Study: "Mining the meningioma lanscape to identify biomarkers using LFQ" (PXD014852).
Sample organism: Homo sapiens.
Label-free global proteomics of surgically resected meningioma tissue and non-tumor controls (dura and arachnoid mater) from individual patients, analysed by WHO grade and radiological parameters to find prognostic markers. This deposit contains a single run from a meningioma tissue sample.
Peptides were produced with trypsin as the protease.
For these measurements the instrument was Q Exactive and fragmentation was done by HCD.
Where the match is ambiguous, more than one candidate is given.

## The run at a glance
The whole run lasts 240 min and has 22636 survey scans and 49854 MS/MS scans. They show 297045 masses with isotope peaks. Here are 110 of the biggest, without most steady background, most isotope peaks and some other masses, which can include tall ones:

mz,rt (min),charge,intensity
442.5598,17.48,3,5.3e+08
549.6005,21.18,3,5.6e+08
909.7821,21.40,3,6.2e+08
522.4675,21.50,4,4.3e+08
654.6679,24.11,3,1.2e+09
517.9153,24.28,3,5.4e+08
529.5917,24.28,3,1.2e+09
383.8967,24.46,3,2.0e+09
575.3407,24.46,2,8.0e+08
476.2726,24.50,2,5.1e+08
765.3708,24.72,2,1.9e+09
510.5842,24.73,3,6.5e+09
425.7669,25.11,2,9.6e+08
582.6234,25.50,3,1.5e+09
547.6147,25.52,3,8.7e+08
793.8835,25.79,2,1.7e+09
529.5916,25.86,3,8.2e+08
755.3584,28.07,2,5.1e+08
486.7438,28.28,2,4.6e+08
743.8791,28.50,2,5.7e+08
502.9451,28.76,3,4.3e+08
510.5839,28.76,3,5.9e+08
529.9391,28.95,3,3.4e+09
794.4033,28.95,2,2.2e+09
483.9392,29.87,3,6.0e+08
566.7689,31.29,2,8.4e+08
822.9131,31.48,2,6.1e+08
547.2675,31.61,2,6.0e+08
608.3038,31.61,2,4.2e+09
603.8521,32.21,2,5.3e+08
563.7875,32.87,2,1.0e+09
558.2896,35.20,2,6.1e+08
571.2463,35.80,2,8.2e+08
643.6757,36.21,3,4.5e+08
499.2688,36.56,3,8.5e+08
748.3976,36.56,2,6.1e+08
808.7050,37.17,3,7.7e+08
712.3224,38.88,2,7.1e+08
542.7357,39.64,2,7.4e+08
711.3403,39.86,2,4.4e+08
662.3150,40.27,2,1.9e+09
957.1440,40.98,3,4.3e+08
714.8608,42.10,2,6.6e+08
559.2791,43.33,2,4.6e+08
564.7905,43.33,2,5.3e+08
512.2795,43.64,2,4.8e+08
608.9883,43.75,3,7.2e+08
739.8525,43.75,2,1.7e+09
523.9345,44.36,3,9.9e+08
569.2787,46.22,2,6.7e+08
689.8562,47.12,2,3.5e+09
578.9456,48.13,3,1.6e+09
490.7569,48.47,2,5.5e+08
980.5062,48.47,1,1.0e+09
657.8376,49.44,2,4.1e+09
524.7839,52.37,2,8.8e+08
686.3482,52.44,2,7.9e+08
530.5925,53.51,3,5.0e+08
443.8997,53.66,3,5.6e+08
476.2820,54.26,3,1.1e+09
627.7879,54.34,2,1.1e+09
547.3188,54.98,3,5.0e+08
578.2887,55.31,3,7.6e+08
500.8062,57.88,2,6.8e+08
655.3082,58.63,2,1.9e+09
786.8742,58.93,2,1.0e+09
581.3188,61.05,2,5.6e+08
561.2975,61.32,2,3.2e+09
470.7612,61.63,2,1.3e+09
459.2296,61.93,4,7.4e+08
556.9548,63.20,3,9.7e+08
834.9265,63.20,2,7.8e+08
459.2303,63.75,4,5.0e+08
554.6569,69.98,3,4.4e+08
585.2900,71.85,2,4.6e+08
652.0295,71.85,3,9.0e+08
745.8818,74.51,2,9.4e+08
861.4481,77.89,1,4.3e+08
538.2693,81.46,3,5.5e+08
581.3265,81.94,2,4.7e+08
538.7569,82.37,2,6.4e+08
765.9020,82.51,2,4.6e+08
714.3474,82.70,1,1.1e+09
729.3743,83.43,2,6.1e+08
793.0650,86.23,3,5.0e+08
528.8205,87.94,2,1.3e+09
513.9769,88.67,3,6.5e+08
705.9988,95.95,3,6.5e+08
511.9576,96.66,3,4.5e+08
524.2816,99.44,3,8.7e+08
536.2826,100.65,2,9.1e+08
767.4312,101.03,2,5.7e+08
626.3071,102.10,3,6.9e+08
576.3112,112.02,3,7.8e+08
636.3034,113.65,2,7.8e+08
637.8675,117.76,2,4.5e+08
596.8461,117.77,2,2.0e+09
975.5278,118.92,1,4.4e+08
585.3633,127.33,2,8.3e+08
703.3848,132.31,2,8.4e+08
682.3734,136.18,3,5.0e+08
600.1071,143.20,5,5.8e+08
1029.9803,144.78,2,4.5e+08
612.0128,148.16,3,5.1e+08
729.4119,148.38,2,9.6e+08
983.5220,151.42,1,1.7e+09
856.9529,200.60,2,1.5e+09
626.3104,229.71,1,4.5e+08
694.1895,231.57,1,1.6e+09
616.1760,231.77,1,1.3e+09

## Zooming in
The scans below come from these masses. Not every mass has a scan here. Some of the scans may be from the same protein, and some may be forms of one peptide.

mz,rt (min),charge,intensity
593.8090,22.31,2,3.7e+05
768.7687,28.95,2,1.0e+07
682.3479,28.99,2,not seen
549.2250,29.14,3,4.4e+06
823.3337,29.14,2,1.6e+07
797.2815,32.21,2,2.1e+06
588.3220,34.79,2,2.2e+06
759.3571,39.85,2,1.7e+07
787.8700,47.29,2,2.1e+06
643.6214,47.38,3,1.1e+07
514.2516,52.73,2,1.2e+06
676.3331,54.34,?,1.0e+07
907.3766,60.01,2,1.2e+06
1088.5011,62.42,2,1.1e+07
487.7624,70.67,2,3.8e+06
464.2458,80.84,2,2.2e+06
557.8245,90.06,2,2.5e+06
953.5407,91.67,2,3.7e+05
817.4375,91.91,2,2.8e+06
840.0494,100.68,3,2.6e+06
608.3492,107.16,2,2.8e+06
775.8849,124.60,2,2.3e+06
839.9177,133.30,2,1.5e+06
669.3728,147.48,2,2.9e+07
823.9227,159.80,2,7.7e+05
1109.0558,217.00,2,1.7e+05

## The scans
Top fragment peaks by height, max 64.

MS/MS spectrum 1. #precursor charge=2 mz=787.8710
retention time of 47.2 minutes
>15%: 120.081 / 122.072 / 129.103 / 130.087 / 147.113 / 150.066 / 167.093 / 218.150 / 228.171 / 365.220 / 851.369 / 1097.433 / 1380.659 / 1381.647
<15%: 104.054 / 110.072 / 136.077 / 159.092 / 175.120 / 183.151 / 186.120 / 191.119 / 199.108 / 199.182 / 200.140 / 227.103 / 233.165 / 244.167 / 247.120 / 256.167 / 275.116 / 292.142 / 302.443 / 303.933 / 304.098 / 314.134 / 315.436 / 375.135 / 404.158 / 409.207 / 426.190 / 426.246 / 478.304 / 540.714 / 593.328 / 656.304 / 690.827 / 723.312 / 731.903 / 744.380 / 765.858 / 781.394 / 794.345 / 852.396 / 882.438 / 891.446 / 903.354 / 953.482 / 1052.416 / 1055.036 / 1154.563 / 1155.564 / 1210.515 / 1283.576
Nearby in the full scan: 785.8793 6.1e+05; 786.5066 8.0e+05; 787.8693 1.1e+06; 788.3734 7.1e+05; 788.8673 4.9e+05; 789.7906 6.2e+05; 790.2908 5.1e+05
Top candidate: [Carbamidomethyl]-HPESNTAGMDIFAK 80%; H[Carbamidomethyl]PESNTAGMDIFAK 10%
The doubt is over which residue is modified.
Protein: Chloride intracellular channel protein 4 (CLIC4, Q9Y696)
Peaks accounted for (best match): 167.09 -> a(1); 129.10 -> y(1)-H2O; 1097.43 -> b(10); 120.08 -> imm F; 147.11 -> y(1); 218.15 -> y(2); 365.22 -> y(3); 130.09 -> y(1)-NH3; 1380.66 -> y(13); 851.37 -> b(8); 227.10 -> internal PE; 478.30 -> y(4); 292.14 -> b(2); 199.11 -> internal PE-CO; 794.35 -> b(7); 304.10 -> internal GMD; 110.07 -> imm H; 426.19 -> b(8)++; 781.39 -> y(7); 690.83 -> y(13)++; 1210.52 -> b(11); 1155.56 -> y(11) iso1; 540.71 -> b(10)-NH3++; 953.48 -> y(9); 723.31 -> b(6); 1283.58 -> y(12); 200.14 -> y(2)-H2O; 1154.56 -> y(11); 104.05 -> imm M; 375.14 -> internal AGMD; 593.33 -> y(5); 314.13 -> internal PES

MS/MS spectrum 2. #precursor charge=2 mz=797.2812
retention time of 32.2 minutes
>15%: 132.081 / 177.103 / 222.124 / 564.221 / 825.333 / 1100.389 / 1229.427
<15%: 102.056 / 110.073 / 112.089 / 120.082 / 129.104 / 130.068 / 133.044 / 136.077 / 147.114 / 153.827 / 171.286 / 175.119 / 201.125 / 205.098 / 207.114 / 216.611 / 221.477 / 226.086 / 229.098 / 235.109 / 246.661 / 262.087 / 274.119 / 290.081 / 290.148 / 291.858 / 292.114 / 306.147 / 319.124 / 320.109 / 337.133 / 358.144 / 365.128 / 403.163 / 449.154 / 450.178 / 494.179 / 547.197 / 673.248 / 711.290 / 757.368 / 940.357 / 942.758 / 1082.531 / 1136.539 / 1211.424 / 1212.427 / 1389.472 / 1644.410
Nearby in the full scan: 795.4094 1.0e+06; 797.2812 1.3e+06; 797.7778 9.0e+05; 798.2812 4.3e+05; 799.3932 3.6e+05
Top candidate: [Carbamidomethyl]-FC[Carbamidomethyl]EC[Carbamidomethyl]DNFNC[Carbamidomethyl]DR 85%; other 15%
Protein: Integrin beta-1 (ITGB1, P05556)
Peaks accounted for: 177.10 -> a(1); 1100.39 -> y(8); 1229.43 -> y(9); 825.33 -> y(6); 564.22 -> y(4); 940.36 -> y(7); 450.18 -> y(3); 365.13 -> b(2); 175.12 -> y(1); 337.13 -> a(2); 120.08 -> imm F; 711.29 -> y(5); 1389.47 -> y(10); 133.04 -> imm C(cam); 290.15 -> y(2); 290.08 -> internal C[Carbamidomethyl]E; 102.06 -> imm E; 547.20 -> y(4)-NH3; 1211.42 -> y(9)-H2O; 112.09 -> imm R-NH3; 262.09 -> internal C[Carbamidomethyl]E-CO; 205.10 -> b(1)

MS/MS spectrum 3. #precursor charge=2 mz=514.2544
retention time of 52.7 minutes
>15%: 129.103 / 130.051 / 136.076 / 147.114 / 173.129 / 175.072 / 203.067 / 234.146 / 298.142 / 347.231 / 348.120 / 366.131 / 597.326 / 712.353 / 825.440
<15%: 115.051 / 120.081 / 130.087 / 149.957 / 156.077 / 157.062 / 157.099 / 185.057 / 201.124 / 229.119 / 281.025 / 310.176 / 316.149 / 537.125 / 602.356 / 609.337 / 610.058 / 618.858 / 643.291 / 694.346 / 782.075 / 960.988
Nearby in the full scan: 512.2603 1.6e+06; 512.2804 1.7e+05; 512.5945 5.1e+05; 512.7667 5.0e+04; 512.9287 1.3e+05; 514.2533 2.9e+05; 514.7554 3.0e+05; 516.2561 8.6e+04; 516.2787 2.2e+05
Top candidate: DSIDSYLSK 99%
Protein: Glutamate--cysteine ligase catalytic subunit (GCLC, P48506)
Peaks accounted for: 712.35 -> y(6); 136.08 -> imm Y; 175.07 -> a(2); 234.15 -> y(2); 348.12 -> internal DSY-H2O; 203.07 -> b(2); 129.10 -> y(1)-H2O; 298.14 -> b(3)-H2O; 597.33 -> y(5); 147.11 -> y(1); 366.13 -> internal DSY; 825.44 -> y(7); 173.13 -> internal SI-CO; 347.23 -> y(3); 694.35 -> y(6)-H2O; 201.12 -> internal SI; 130.09 -> y(1)-NH3; 185.06 -> b(2)-H2O; 316.15 -> b(3); 229.12 -> internal ID

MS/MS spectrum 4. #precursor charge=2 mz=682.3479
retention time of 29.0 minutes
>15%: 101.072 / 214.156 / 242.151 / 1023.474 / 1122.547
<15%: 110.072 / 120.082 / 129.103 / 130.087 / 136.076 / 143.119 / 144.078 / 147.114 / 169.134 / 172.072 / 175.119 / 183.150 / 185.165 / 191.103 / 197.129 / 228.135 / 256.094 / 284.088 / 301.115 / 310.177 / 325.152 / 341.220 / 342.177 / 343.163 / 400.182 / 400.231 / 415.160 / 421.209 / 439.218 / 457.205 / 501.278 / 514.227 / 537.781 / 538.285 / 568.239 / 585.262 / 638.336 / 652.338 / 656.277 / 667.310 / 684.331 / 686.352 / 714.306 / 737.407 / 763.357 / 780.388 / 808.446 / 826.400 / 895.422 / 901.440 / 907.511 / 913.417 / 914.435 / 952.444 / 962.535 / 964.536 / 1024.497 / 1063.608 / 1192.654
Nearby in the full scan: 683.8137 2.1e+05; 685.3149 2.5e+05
Top candidate: [Carbamidomethyl]-AIVAGDQNVEYK 70%; other 30%
Protein: Four and a half LIM domains protein 1 (FHL1, Q13642), if the peptide is right
Peaks accounted for: 214.16 -> a(2); 242.15 -> b(2); 101.07 -> a(1); 1122.55 -> y(10); 1023.47 -> y(9); 341.22 -> b(3); 952.44 -> y(8); 129.10 -> y(1)-H2O; 301.12 -> internal GDQ; 136.08 -> imm Y; 147.11 -> y(1); 652.34 -> y(5); 421.21 -> y(3)-H2O; 310.18 -> y(2); 457.21 -> internal DQNV; 780.39 -> y(6); 763.36 -> y(6)-NH3; 439.22 -> y(3); 538.29 -> y(4); 130.09 -> y(1)-NH3; 228.14 -> internal VAG; 343.16 -> internal NVE; 895.42 -> y(7); 325.15 -> internal NVE-H2O; 415.16 -> internal GDQN; 826.40 -> b(8); 342.18 -> internal QNV

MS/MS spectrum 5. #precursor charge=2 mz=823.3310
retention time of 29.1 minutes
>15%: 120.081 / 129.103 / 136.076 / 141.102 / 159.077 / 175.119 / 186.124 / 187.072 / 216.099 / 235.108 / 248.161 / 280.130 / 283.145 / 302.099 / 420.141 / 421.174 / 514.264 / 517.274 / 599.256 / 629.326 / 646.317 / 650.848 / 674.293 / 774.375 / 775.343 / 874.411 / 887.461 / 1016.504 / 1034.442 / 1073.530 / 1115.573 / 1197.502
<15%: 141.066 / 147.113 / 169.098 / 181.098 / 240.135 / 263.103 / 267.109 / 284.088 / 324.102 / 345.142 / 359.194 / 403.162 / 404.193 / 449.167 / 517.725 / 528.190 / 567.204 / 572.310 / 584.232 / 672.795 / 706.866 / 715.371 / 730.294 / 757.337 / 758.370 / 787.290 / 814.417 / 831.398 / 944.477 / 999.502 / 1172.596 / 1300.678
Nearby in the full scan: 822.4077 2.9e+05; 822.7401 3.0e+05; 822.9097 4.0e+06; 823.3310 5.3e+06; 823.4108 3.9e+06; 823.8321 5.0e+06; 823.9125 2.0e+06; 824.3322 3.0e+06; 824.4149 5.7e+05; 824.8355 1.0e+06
Top candidate: GEDFYC[Carbamidomethyl]VTC[Carbamidomethyl]HETK 99%
Protein: Four and a half LIM domains protein 1 (FHL1, Q13642)
Peaks accounted for: 302.10 -> b(3); 1034.44 -> y(8); 775.34 -> y(6); 187.07 -> b(2); 874.41 -> y(7); 120.08 -> imm F; 1197.50 -> y(9); 136.08 -> imm Y; 235.11 -> internal DF-CO; 421.17 -> a(4); 514.26 -> y(4); 674.29 -> y(5); 159.08 -> a(2); 129.10 -> y(1)-H2O; 599.26 -> y(9)++; 248.16 -> y(2); 263.10 -> internal DF; 267.11 -> internal HE; 528.19 -> internal TC[Carbamidomethyl]HE; 757.34 -> y(6)-H2O; 449.17 -> b(4); 147.11 -> y(1); 359.19 -> y(3)-H2O; 517.73 -> y(8)++; 284.09 -> b(3)-H2O; 324.10 -> internal YC[Carbamidomethyl]; 672.80 -> y(10)++

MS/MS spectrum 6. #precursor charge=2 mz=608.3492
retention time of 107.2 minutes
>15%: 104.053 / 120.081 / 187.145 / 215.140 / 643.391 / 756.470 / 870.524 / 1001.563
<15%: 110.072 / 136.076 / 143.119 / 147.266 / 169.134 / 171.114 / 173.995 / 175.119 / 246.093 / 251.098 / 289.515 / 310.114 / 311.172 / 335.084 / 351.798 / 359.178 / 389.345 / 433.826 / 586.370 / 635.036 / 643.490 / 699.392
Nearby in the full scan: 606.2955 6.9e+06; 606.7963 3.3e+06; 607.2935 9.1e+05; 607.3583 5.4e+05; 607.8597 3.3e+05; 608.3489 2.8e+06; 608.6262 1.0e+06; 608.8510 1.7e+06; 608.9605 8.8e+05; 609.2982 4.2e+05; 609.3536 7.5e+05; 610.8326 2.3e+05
Top candidate: TLMNLGGLAVAR 99%
Protein: Transgelin-2 (TAGLN2, P37802)
Peaks accounted for: 643.39 -> y(7); 187.15 -> a(2); 1001.56 -> y(10); 870.52 -> y(9); 215.14 -> b(2); 756.47 -> y(8); 104.05 -> imm M; 175.12 -> y(1); 586.37 -> y(6); 359.18 -> internal LMN; 143.12 -> internal LG-CO; 171.11 -> internal LG; 246.09 -> internal MN

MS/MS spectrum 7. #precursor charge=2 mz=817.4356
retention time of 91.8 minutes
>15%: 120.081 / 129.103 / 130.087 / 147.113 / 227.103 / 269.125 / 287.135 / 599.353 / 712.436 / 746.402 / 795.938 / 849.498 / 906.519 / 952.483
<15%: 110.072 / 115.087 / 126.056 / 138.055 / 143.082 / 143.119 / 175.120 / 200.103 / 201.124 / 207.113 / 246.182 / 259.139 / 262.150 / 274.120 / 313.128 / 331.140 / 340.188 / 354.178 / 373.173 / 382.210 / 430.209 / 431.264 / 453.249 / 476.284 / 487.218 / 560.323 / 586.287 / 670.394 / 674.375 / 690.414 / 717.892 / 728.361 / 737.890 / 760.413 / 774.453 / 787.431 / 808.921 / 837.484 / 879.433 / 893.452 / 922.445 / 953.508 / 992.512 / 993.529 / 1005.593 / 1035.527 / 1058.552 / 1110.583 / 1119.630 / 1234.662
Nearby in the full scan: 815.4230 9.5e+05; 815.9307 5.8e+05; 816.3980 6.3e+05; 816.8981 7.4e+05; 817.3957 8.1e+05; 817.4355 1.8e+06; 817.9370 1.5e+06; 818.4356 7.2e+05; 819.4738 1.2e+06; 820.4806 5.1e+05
Top candidate: [Carbamyl]-VGSLDNVGHLPAGGAVK 85%; other 15%
Protein: Microtubule-associated protein 4 (MAP4, P27816)
Peaks accounted for: 599.35 -> y(7); 906.52 -> y(10); 129.10 -> y(1)-H2O; 712.44 -> y(8); 147.11 -> y(1); 746.40 -> y(16)++; 269.13 -> b(3)-H2O; 849.50 -> y(9); 130.09 -> y(1)-NH3; 287.14 -> b(3); 354.18 -> internal PAGGA; 246.18 -> y(2); 431.26 -> y(5); 200.10 -> b(2); 453.25 -> internal PAGGAV; 115.09 -> a(1); 143.08 -> b(1); 1005.59 -> y(11); 110.07 -> imm H; 1234.66 -> y(13); 922.45 -> b(9); 373.17 -> internal GSLD; 201.12 -> internal SL; 1035.53 -> b(10); 808.92 -> parent-NH3++; 382.21 -> b(4)-H2O; 560.32 -> y(12)++; 1119.63 -> y(12); 674.38 -> y(14)++; 737.89 -> y(16)-NH3++; 717.89 -> y(15)++; 259.14 -> a(3); 728.36 -> b(7)

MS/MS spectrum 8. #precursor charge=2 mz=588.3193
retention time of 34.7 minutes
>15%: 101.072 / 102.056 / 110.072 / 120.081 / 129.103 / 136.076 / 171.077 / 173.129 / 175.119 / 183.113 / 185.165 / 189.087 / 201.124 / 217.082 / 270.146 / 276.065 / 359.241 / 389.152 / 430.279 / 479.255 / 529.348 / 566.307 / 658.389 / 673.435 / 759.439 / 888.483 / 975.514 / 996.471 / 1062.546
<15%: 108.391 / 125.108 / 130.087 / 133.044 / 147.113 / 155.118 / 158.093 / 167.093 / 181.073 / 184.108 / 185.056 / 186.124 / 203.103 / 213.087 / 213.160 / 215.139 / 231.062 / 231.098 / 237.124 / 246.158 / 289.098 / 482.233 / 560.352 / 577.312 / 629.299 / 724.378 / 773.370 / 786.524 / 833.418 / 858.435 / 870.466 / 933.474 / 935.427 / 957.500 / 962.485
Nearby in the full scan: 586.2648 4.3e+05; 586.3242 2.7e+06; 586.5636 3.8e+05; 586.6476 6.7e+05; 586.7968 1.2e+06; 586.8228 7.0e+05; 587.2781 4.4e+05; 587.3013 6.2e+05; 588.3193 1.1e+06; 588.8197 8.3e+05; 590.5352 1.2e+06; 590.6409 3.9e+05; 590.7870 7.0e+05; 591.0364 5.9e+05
Top candidate: LSSETEVALAR 99%
Protein: Microtubule-associated protein 4 (MAP4, P27816)
Peaks accounted for: 759.44 -> y(7); 975.51 -> y(9); 529.35 -> y(5); 1062.55 -> y(10); 173.13 -> a(2); 175.12 -> y(1); 658.39 -> y(6); 430.28 -> y(4); 201.12 -> b(2); 217.08 -> internal SE; 102.06 -> imm E; 888.48 -> y(8); 479.26 -> y(9)-H2O++; 183.11 -> b(2)-H2O; 189.09 -> internal SE-CO; 359.24 -> y(3); 270.15 -> b(3)-H2O; 246.16 -> y(2); 213.09 -> internal ET-H2O; 957.50 -> y(9)-H2O; 870.47 -> y(8)-H2O; 231.10 -> internal ET; 203.10 -> internal ET-CO; 158.09 -> y(1)-NH3

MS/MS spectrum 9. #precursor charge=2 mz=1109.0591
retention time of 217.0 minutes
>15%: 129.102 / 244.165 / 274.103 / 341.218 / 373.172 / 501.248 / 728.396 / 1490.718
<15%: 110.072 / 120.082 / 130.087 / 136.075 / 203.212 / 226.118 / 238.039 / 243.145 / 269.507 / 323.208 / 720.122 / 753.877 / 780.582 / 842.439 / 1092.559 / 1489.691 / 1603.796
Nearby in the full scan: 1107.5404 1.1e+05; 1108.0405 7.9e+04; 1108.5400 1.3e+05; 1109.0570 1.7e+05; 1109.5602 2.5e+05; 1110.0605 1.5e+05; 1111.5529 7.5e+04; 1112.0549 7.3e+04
Top candidate: [Carbamidomethyl]-TDVNKIEEFLEEVLC[Carbamidomethyl]PPK 35%; other 65%
Protein: Chloride intracellular channel protein 4 (CLIC4, Q9Y696), if the peptide is right
Peaks accounted for: 341.22 -> y(3); 274.10 -> b(2); 244.17 -> y(2); 129.10 -> y(1)-H2O; 501.25 -> y(4); 373.17 -> b(3); 728.40 -> b(6); 1603.80 -> b(13); 120.08 -> imm F; 323.21 -> y(3)-H2O; 842.44 -> y(7); 130.09 -> y(1)-NH3; 243.15 -> internal NK

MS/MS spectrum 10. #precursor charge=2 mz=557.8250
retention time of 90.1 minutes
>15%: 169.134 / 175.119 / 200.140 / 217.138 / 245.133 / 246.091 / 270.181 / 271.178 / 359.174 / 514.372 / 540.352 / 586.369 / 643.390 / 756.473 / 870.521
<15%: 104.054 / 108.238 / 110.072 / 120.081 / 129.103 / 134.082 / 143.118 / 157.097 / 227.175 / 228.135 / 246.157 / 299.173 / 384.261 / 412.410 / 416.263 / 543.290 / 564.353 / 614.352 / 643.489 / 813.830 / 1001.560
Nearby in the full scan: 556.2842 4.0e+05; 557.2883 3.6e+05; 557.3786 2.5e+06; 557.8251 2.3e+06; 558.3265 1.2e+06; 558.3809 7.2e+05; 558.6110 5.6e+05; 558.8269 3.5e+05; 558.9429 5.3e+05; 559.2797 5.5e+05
Compared with scan 6, the neutral mass is about 101.05 Da lighter. Recurring here: scan 6's y(1), y(6), y(7), y(8), y(9) and y(10).
Top candidate: LMNLGGLAVAR 99%
Protein: Transgelin-2 (TAGLN2, P37802)
Peaks accounted for: 643.39 -> y(7); 870.52 -> y(9); 217.14 -> a(2); 175.12 -> y(1); 756.47 -> y(8); 245.13 -> b(2); 359.17 -> b(3); 200.14 -> internal NL-CO; 586.37 -> y(6); 246.09 -> internal MN; 228.14 -> internal NL; 416.26 -> y(4); 246.16 -> y(2); 1001.56 -> y(10); 299.17 -> internal GGLA; 104.05 -> imm M

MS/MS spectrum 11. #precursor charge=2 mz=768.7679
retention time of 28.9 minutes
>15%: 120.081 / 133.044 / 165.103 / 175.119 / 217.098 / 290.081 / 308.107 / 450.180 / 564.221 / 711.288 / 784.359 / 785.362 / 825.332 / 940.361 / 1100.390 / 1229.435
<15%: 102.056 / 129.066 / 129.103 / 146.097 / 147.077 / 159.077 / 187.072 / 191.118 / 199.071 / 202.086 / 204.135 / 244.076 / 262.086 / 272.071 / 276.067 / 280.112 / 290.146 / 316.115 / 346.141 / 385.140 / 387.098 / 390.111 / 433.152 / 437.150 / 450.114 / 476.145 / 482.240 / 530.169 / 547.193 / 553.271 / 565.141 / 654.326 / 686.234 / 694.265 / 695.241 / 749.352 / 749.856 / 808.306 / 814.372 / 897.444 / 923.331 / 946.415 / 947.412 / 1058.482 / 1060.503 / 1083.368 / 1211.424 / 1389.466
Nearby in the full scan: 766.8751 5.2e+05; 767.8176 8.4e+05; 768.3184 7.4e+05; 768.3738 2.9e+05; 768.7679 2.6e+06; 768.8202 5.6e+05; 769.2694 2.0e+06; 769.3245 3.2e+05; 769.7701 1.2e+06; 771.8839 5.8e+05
Compared with scan 2, this peptide measures about 57.03 Da lighter. Shared peaks include scan 2's y(3), y(4), y(5), y(6), y(7), y(8), y(9) and y(10). Shifted by that mass: scan 2's b(2) to 308.11.
Top candidate: FC[Carbamidomethyl]EC[Carbamidomethyl]DNFNC[Carbamidomethyl]DR 99%
Protein: Integrin beta-1 (ITGB1, P05556)
Peaks accounted for: 120.08 -> imm F; 1229.44 -> y(9); 1100.39 -> y(8); 825.33 -> y(6); 308.11 -> b(2); 564.22 -> y(4); 940.36 -> y(7); 175.12 -> y(1); 711.29 -> y(5); 290.08 -> internal C[Carbamidomethyl]E; 450.18 -> y(3); 133.04 -> imm C(cam); 262.09 -> internal C[Carbamidomethyl]E-CO; 280.11 -> a(2); 437.15 -> b(3); 102.06 -> imm E; 290.15 -> y(2); 272.07 -> internal C[Carbamidomethyl]E-H2O; 1211.42 -> y(9)-H2O; 547.19 -> y(4)-NH3; 450.11 -> internal C[Carbamidomethyl]EC[Carbamidomethyl]; 1083.37 -> y(8)-NH3; 808.31 -> y(6)-NH3; 923.33 -> y(7)-NH3; 390.11 -> internal C[Carbamidomethyl]DN; 276.07 -> internal C[Carbamidomethyl]D; 1389.47 -> y(10); 433.15 -> y(3)-NH3; 565.14 -> internal C[Carbamidomethyl]EC[Carbamidomethyl]D; 694.27 -> y(5)-NH3; 695.24 -> y(10)++; 686.23 -> y(10)-H2O++

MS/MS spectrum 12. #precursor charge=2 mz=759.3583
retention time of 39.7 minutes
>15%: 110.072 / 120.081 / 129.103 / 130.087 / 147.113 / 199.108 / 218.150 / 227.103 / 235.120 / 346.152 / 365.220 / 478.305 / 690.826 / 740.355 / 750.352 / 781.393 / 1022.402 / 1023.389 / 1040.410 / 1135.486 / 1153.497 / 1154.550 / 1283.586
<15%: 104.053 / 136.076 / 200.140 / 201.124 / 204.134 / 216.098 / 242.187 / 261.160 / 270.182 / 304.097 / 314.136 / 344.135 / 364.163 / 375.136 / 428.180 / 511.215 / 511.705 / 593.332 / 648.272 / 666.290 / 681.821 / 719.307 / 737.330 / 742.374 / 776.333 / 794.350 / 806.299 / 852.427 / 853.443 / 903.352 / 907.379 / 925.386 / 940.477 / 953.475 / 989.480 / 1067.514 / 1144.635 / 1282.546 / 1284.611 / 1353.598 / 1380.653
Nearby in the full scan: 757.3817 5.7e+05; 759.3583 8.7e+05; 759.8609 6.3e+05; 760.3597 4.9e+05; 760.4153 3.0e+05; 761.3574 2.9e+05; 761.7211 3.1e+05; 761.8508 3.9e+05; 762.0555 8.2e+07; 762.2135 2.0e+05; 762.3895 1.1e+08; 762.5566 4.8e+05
Top candidate: HPESNTAGMDIFAK 99%
Protein: Chloride intracellular channel protein 4 (CLIC4, Q9Y696)
Peaks accounted for: 110.07 -> imm H; 235.12 -> b(2); 750.35 -> parent-H2O++; 1022.40 -> b(10)-H2O; 120.08 -> imm F; 129.10 -> y(1)-H2O; 218.15 -> y(2); 346.15 -> b(3)-H2O; 147.11 -> y(1); 365.22 -> y(3); 1040.41 -> b(10); 1154.55 -> y(11); 478.31 -> y(4); 690.83 -> y(13)++; 130.09 -> y(1)-NH3; 1135.49 -> b(11)-H2O; 1283.59 -> y(12); 227.10 -> internal PE; 781.39 -> y(7); 1153.50 -> b(11); 1023.39 -> b(10)-NH3; 199.11 -> internal PE-CO; 304.10 -> internal GMD; 1380.65 -> y(13); 794.35 -> b(8); 737.33 -> b(7); 511.71 -> b(10)-H2O++; 852.43 -> y(8); 200.14 -> y(2)-H2O; 1282.55 -> b(12)-H2O; 104.05 -> imm M; 1067.51 -> y(10); 953.48 -> y(9); 776.33 -> b(8)-H2O; 201.12 -> y(2)-NH3; 907.38 -> b(9)-H2O; 593.33 -> y(5); 681.82 -> y(13)-H2O++; 666.29 -> b(6); 1353.60 -> b(13)-H2O; 719.31 -> b(7)-H2O; 925.39 -> b(9); 428.18 -> internal PESN; 364.16 -> b(3); 375.14 -> internal AGMD; 261.16 -> internal IF; 648.27 -> b(6)-H2O; 314.14 -> internal PES; 216.10 -> internal NT

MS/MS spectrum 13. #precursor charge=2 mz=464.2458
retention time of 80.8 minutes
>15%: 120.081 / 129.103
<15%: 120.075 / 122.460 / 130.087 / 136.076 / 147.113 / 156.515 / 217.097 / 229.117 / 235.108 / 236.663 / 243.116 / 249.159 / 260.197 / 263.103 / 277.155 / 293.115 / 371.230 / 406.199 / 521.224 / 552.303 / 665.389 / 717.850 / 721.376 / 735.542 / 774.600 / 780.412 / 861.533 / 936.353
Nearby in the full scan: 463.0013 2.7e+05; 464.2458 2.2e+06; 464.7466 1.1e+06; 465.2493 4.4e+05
Top candidate: FDIYEIK 99%
Protein: Annexin A11 (ANXA11, P50995)
Peaks accounted for: 120.08 -> imm F; 129.10 -> y(1)-H2O; 260.20 -> y(2); 780.41 -> y(6); 147.11 -> y(1); 293.12 -> internal YE; 552.30 -> y(4); 665.39 -> y(5); 263.10 -> b(2); 277.16 -> internal IY; 521.22 -> internal DIYE; 406.20 -> internal IYE; 136.08 -> imm Y; 371.23 -> y(3)-H2O; 235.11 -> a(2); 249.16 -> internal IY-CO; 130.09 -> y(1)-NH3; 229.12 -> internal DI

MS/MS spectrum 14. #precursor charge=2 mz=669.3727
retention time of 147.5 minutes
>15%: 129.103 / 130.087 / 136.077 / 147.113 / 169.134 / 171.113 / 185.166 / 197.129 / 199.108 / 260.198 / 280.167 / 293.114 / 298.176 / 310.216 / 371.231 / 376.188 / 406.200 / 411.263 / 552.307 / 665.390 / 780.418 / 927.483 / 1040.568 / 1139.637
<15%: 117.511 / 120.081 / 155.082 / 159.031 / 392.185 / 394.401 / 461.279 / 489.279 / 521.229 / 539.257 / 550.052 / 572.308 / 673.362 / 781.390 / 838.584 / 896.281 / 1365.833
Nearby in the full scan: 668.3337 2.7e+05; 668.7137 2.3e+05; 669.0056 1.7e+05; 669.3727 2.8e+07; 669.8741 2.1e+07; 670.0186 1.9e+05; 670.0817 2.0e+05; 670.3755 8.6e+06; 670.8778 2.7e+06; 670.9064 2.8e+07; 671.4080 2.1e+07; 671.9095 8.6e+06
Relative to scan 13, this peptide measures about 410.25 Da heavier. Recurring here: scan 13's y(1), y(2), y(4), y(5) and y(6). Shifted by that mass: scan 13's b(2) to 673.36 (b(6) here).
Top candidate: TPVLFDIYEIK 99%
Protein: Annexin A11 (ANXA11, P50995)
Peaks accounted for: 169.13 -> internal PV-CO; 171.11 -> a(2); 298.18 -> b(3); 927.48 -> y(7); 199.11 -> b(2); 197.13 -> internal PV; 1040.57 -> y(8); 376.19 -> internal LFD; 147.11 -> y(1); 552.31 -> y(4); 260.20 -> y(2); 665.39 -> y(5); 293.11 -> internal YE; 780.42 -> y(6); 129.10 -> y(1)-H2O; 136.08 -> imm Y; 130.09 -> y(1)-NH3; 310.22 -> internal PVL; 371.23 -> y(3)-H2O; 406.20 -> internal IYE; 411.26 -> b(4); 1139.64 -> y(9); 280.17 -> b(3)-H2O; 521.23 -> internal DIYE; 392.19 -> internal DIY; 673.36 -> b(6); 120.08 -> imm F; 572.31 -> internal PVLFD; 539.26 -> internal FDIY

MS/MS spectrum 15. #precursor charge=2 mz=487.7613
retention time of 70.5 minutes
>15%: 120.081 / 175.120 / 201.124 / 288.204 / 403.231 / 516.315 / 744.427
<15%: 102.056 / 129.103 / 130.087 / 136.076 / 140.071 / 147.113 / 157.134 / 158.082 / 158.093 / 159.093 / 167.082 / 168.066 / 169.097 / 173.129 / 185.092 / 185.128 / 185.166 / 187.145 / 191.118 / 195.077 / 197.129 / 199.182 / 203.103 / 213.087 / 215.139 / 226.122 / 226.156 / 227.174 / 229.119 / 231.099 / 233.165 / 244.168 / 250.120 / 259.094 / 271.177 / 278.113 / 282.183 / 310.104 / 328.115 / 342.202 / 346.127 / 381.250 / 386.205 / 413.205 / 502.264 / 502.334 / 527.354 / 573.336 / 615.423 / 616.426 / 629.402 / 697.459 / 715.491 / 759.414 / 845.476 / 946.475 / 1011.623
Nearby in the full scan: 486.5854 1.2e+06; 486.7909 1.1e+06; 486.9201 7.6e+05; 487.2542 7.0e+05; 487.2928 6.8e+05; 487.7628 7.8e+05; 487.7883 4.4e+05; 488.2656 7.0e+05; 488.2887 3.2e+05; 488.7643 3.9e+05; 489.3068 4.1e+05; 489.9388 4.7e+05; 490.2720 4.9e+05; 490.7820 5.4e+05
Top candidate: ETDLLDIR 99%
Protein: Annexin A11 (ANXA11, P50995)
Peaks accounted for: 288.20 -> y(2); 403.23 -> y(3); 175.12 -> y(1); 516.32 -> y(4); 201.12 -> internal DL-CO; 744.43 -> y(6); 629.40 -> y(5); 328.12 -> b(3)-H2O; 229.12 -> internal DL; 271.18 -> y(2)-NH3; 213.09 -> b(2)-H2O; 231.10 -> b(2); 102.06 -> a(1); 203.10 -> a(2); 158.09 -> y(1)-NH3; 227.17 -> internal LL; 845.48 -> y(7); 386.21 -> y(3)-NH3; 199.18 -> internal LL-CO; 342.20 -> internal DLL; 346.13 -> b(3)

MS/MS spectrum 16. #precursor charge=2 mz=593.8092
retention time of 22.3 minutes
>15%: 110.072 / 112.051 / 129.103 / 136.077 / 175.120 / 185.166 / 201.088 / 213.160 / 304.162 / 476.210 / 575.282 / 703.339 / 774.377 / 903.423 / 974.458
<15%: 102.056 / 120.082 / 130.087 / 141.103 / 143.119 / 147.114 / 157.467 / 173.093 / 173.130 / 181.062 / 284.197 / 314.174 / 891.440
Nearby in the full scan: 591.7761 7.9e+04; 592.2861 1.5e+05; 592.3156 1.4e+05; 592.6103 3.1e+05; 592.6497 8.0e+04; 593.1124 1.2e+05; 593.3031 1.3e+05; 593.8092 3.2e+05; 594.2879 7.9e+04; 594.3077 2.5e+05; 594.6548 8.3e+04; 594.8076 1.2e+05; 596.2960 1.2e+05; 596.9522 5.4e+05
Top candidate: VLAEAQVGDER 99%
Protein: Basal cell adhesion molecule (BCAM, P50895)
Peaks accounted for: 185.17 -> a(2); 974.46 -> y(9); 304.16 -> y(2); 213.16 -> b(2); 774.38 -> y(7); 903.42 -> y(8); 703.34 -> y(6); 201.09 -> internal AE; 575.28 -> y(5); 175.12 -> y(1); 476.21 -> y(4); 284.20 -> b(3); 102.06 -> imm E; 314.17 -> internal LAE; 173.09 -> internal AE-CO

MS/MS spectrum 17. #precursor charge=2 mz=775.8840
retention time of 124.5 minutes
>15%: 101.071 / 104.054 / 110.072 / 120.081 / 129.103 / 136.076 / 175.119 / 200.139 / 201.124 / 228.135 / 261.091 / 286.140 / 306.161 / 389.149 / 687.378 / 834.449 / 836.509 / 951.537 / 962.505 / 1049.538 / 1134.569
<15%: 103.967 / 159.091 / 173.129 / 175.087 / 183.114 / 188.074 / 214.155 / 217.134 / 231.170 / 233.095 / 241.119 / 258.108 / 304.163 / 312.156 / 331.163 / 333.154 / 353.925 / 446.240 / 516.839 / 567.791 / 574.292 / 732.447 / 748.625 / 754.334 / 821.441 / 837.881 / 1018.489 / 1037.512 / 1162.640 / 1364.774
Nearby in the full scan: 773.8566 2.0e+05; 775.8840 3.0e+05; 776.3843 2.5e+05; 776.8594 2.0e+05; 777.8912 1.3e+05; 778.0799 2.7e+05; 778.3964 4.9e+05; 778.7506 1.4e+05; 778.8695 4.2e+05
Top candidate: MEQISQFLQAAER 99%
Protein: Transgelin-2 (TAGLN2, P37802)
Peaks accounted for: 120.08 -> imm F; 1049.54 -> y(9); 389.15 -> b(3); 101.07 -> imm Q; 687.38 -> y(6); 834.45 -> y(7); 175.12 -> y(1); 962.51 -> y(8); 261.09 -> b(2); 104.05 -> imm M; 201.12 -> internal IS; 446.24 -> y(4); 183.11 -> internal IS-H2O; 574.29 -> y(5); 233.10 -> a(2); 304.16 -> y(2); 173.13 -> internal IS-CO; 258.11 -> internal EQ

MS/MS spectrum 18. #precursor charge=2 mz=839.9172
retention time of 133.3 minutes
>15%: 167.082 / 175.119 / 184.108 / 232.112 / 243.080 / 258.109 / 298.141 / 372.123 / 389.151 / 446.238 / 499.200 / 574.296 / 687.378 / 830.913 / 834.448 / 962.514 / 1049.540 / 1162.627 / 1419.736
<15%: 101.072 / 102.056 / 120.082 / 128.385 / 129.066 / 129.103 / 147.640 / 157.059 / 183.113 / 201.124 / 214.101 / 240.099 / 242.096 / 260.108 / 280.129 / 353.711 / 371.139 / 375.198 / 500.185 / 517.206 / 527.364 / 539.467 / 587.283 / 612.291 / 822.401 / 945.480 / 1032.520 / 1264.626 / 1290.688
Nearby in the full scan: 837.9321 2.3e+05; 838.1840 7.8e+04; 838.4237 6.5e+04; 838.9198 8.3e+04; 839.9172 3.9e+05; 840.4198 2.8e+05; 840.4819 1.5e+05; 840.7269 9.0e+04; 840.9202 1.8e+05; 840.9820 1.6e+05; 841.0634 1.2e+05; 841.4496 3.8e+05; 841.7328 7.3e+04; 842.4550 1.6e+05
Relative to scan 17, this peptide measures about 128.07 Da heavier. The peaks in common include scan 17's y(1), y(4), y(5), y(6), y(7), y(8) and y(9). Shifted by that mass: that scan's b(2) to 389.15 (b(3) here), b(3) to 517.21 (b(4) here).
Top candidate: QMEQISQFLQAAER 99%
Protein: Transgelin-2 (TAGLN2, P37802)
Peaks accounted for: 1049.54 -> y(9); 830.91 -> parent-H2O++; 834.45 -> y(7); 1162.63 -> y(10); 372.12 -> b(3)-NH3; 389.15 -> b(3); 574.30 -> y(5); 499.20 -> b(4)-H2O; 258.11 -> internal EQ; 243.08 -> b(2)-NH3; 962.51 -> y(8); 175.12 -> y(1); 687.38 -> y(6); 232.11 -> a(2); 1419.74 -> y(12); 446.24 -> y(4); 240.10 -> internal EQ-H2O; 101.07 -> a(1); 260.11 -> b(2); 500.19 -> b(4)-NH3; 242.10 -> b(2)-H2O; 371.14 -> b(3)-H2O; 945.48 -> y(8)-NH3; 375.20 -> y(3); 102.06 -> imm E; 1032.52 -> y(9)-NH3; 1290.69 -> y(11); 517.21 -> b(4); 612.29 -> b(5)-H2O; 120.08 -> imm F; 183.11 -> internal IS-H2O; 201.12 -> internal IS

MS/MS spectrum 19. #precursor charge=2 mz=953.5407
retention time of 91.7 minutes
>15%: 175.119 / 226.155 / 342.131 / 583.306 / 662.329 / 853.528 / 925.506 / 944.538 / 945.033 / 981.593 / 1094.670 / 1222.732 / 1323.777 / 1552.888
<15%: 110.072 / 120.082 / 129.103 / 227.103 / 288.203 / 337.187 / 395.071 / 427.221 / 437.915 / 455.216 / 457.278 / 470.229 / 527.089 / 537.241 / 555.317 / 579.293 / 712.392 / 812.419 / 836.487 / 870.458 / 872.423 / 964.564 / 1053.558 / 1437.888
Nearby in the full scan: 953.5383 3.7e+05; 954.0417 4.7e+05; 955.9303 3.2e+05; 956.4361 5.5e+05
Top candidate: KPEDITQIQPQQLVLR 99%
Protein: Integrin beta-1 (ITGB1, P05556)
Peaks accounted for: 853.53 -> y(7); 945.03 -> parent-NH3++; 1323.78 -> y(11); 981.59 -> y(8); 342.13 -> internal PED; 944.54 -> parent-H2O++; 175.12 -> y(1); 1094.67 -> y(9); 226.16 -> b(2); 925.51 -> b(8); 1222.73 -> y(10); 583.31 -> b(5); 337.19 -> b(3)-H2O; 470.23 -> b(4); 1053.56 -> b(9); 455.22 -> internal PEDI; 964.56 -> y(8)-NH3; 812.42 -> b(7); 555.32 -> a(5); 288.20 -> y(2); 227.10 -> internal PE

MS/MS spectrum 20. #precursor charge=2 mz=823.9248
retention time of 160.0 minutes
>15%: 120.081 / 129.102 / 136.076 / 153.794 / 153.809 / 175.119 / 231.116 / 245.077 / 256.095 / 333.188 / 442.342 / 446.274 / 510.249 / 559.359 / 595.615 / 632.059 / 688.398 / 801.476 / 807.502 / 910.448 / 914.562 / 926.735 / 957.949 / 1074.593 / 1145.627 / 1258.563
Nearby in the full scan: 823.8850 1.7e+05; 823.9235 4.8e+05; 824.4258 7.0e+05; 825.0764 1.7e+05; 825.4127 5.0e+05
Top candidate: VGTDEAC[Carbamidomethyl]LIEILASR 99%
Protein: Annexin A11 (ANXA11, P50995)
Peaks accounted for: 688.40 -> y(6); 1074.59 -> y(9); 801.48 -> y(7); 333.19 -> y(3); 559.36 -> y(5); 914.56 -> y(8); 129.10 -> a(2); 446.27 -> y(4); 1145.63 -> y(10); 175.12 -> y(1); 245.08 -> internal DE

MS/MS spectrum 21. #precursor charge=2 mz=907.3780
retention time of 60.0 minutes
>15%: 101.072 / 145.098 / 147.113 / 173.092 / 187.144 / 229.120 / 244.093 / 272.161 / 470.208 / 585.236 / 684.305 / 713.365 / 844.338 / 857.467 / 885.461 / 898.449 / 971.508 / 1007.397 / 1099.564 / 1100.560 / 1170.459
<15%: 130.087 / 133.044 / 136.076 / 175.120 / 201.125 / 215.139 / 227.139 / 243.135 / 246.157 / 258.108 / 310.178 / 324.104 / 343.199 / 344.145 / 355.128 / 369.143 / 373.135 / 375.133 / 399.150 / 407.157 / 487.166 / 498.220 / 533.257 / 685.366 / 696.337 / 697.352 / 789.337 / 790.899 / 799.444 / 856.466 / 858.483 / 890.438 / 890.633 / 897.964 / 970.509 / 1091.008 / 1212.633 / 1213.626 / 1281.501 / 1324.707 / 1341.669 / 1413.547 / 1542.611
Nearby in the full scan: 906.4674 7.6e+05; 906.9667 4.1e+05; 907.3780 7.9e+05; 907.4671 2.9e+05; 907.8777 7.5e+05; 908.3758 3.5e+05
Top candidate: TAVEDQYYC[Carbamidomethyl]VDC[Carbamidomethyl]YK 99%
Protein: Four and a half LIM domains protein 1 (FHL1, Q13642)
Peaks accounted for: 173.09 -> b(2); 844.34 -> y(6); 145.10 -> a(2); 1007.40 -> y(7); 585.24 -> y(4); 1170.46 -> y(8); 470.21 -> y(3); 101.07 -> imm Q; 229.12 -> internal VE; 684.31 -> y(5); 244.09 -> internal DQ; 272.16 -> b(3); 147.11 -> y(1); 310.18 -> y(2); 344.15 -> internal VED; 375.13 -> internal C[Carbamidomethyl]VD; 1281.50 -> y(9)-NH3; 373.14 -> internal EDQ; 355.13 -> internal EDQ-H2O; 407.16 -> internal DQY; 1413.55 -> y(10); 201.13 -> internal VE-CO; 324.10 -> internal YC[Carbamidomethyl]; 789.34 -> b(7)-H2O; 136.08 -> imm Y; 487.17 -> internal YYC[Carbamidomethyl]; 130.09 -> y(1)-NH3; 498.22 -> b(5)-H2O; 133.04 -> imm C(cam)

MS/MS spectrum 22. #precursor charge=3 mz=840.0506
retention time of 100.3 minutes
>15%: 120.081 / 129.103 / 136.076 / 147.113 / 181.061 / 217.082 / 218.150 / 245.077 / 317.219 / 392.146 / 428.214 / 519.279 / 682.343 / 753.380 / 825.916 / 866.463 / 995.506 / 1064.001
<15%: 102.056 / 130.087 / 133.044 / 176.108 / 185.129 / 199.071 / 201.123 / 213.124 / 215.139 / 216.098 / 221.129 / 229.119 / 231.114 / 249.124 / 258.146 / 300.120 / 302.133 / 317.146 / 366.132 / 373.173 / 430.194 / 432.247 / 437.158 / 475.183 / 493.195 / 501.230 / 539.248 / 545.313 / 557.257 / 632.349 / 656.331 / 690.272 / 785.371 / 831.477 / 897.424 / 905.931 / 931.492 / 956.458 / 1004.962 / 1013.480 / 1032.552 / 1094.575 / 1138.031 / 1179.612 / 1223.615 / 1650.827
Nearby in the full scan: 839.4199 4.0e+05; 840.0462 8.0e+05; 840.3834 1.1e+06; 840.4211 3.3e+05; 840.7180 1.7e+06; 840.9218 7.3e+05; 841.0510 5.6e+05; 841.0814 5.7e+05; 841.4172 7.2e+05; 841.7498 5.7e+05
Top candidate: DEFTNTC[Carbamidomethyl]PSDKEVEIAYSDVAK 99%
Protein: Chloride intracellular channel protein 4 (CLIC4, Q9Y696)
Peaks accounted for: 245.08 -> b(2); 120.08 -> imm F; 217.08 -> a(2); 129.10 -> y(1)-H2O; 753.38 -> y(7); 682.34 -> y(6); 995.51 -> y(9); 825.92 -> y(15)++; 866.46 -> y(8); 218.15 -> y(2); 519.28 -> y(5); 136.08 -> imm Y; 147.11 -> y(1); 317.22 -> y(3); 392.15 -> b(3); 428.21 -> internal PSDK; 1064.00 -> y(19)++; 1094.58 -> y(10); 249.12 -> internal FT; 557.26 -> internal PSDKE; 216.10 -> internal TN; 1013.48 -> y(18)++; 493.20 -> b(4); 432.25 -> y(4); 905.93 -> y(16)++; 130.09 -> y(1)-NH3; 102.06 -> imm E; 656.33 -> internal PSDKEV; 221.13 -> internal FT-CO; 1223.62 -> y(11); 956.46 -> y(17)++; 317.15 -> internal TNT; 366.13 -> internal YSD; 373.17 -> internal DKE; 300.12 -> internal PSD; 258.15 -> internal KE; 133.04 -> imm C(cam); 1650.83 -> y(15); 475.18 -> b(4)-H2O; 897.42 -> y(16)-NH3++; 1004.96 -> y(18)-NH3++; 185.13 -> internal IA; 229.12 -> internal EV; 690.27 -> b(6)-H2O; 302.13 -> internal SDV; 201.12 -> y(2)-NH3; 231.11 -> internal FT-H2O

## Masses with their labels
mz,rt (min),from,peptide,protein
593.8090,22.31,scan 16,VLAEAQVGDER,BCAM
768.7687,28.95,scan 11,FC[Carbamidomethyl]EC[Carbamidomethyl]DNFNC[Carbamidomethyl]DR,ITGB1
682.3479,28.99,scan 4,[Carbamidomethyl]-AIVAGDQNVEYK (uncertain),"FHL1, if the peptide is right"
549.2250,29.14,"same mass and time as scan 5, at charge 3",GEDFYC[Carbamidomethyl]VTC[Carbamidomethyl]HETK,FHL1
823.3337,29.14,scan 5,GEDFYC[Carbamidomethyl]VTC[Carbamidomethyl]HETK,FHL1
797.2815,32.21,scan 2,[Carbamidomethyl]-FC[Carbamidomethyl]EC[Carbamidomethyl]DNFNC[Carbamidomethyl]DR,ITGB1
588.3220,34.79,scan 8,LSSETEVALAR,MAP4
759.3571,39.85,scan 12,HPESNTAGMDIFAK,CLIC4
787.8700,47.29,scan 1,[Carbamidomethyl]-HPESNTAGMDIFAK (site uncertain),CLIC4
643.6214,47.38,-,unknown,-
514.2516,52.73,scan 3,DSIDSYLSK,GCLC
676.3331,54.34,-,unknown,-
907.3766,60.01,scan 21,TAVEDQYYC[Carbamidomethyl]VDC[Carbamidomethyl]YK,FHL1
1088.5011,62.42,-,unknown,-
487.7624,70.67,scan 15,ETDLLDIR,ANXA11
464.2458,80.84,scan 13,FDIYEIK,ANXA11
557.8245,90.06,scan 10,LMNLGGLAVAR,TAGLN2
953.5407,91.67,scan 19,KPEDITQIQPQQLVLR,ITGB1
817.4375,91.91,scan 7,[Carbamyl]-VGSLDNVGHLPAGGAVK,MAP4
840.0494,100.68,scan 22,DEFTNTC[Carbamidomethyl]PSDKEVEIAYSDVAK,CLIC4
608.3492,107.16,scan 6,TLMNLGGLAVAR,TAGLN2
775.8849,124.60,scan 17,MEQISQFLQAAER,TAGLN2
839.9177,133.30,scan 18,QMEQISQFLQAAER,TAGLN2
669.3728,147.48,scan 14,TPVLFDIYEIK,ANXA11
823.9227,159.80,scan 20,VGTDEAC[Carbamidomethyl]LIEILASR,ANXA11
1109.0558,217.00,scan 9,[Carbamidomethyl]-TDVNKIEEFLEEVLC[Carbamidomethyl]PPK (only a guess),"CLIC4, if the peptide is right"

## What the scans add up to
- Scans 1, 12 and 22: 2 peptides of Chloride intracellular channel protein 4 (CLIC4, Q9Y696). These scans cover residues 111-124 and 228-249 of its 253 residues. Scan 9 may belong here too.
- Scans 2, 11 and 19: 2 peptides of Integrin beta-1 (ITGB1, P05556). These scans cover residues 107-122 and 552-562 of its 798 residues.
- Scans 5 and 21: 2 peptides of Four and a half LIM domains protein 1 (FHL1, Q13642). These scans cover residues 145-157 and 201-214 of its 323 residues. Scan 4 may belong here too.
- Scans 6, 10, 17 and 18: 4 peptides of Transgelin-2 (TAGLN2, P37802). These scans cover residues 89-102 and 128-139 of its 199 residues.
- Scans 7 and 8: 2 peptides of Microtubule-associated protein 4 (MAP4, P27816). These scans cover residues 438-448 and 1071-1087 of its 1152 residues.
- Scans 13, 14, 15 and 20: 4 peptides of Annexin A11 (ANXA11, P50995). These scans cover residues 272-282, 288-302 and 463-470 of its 505 residues.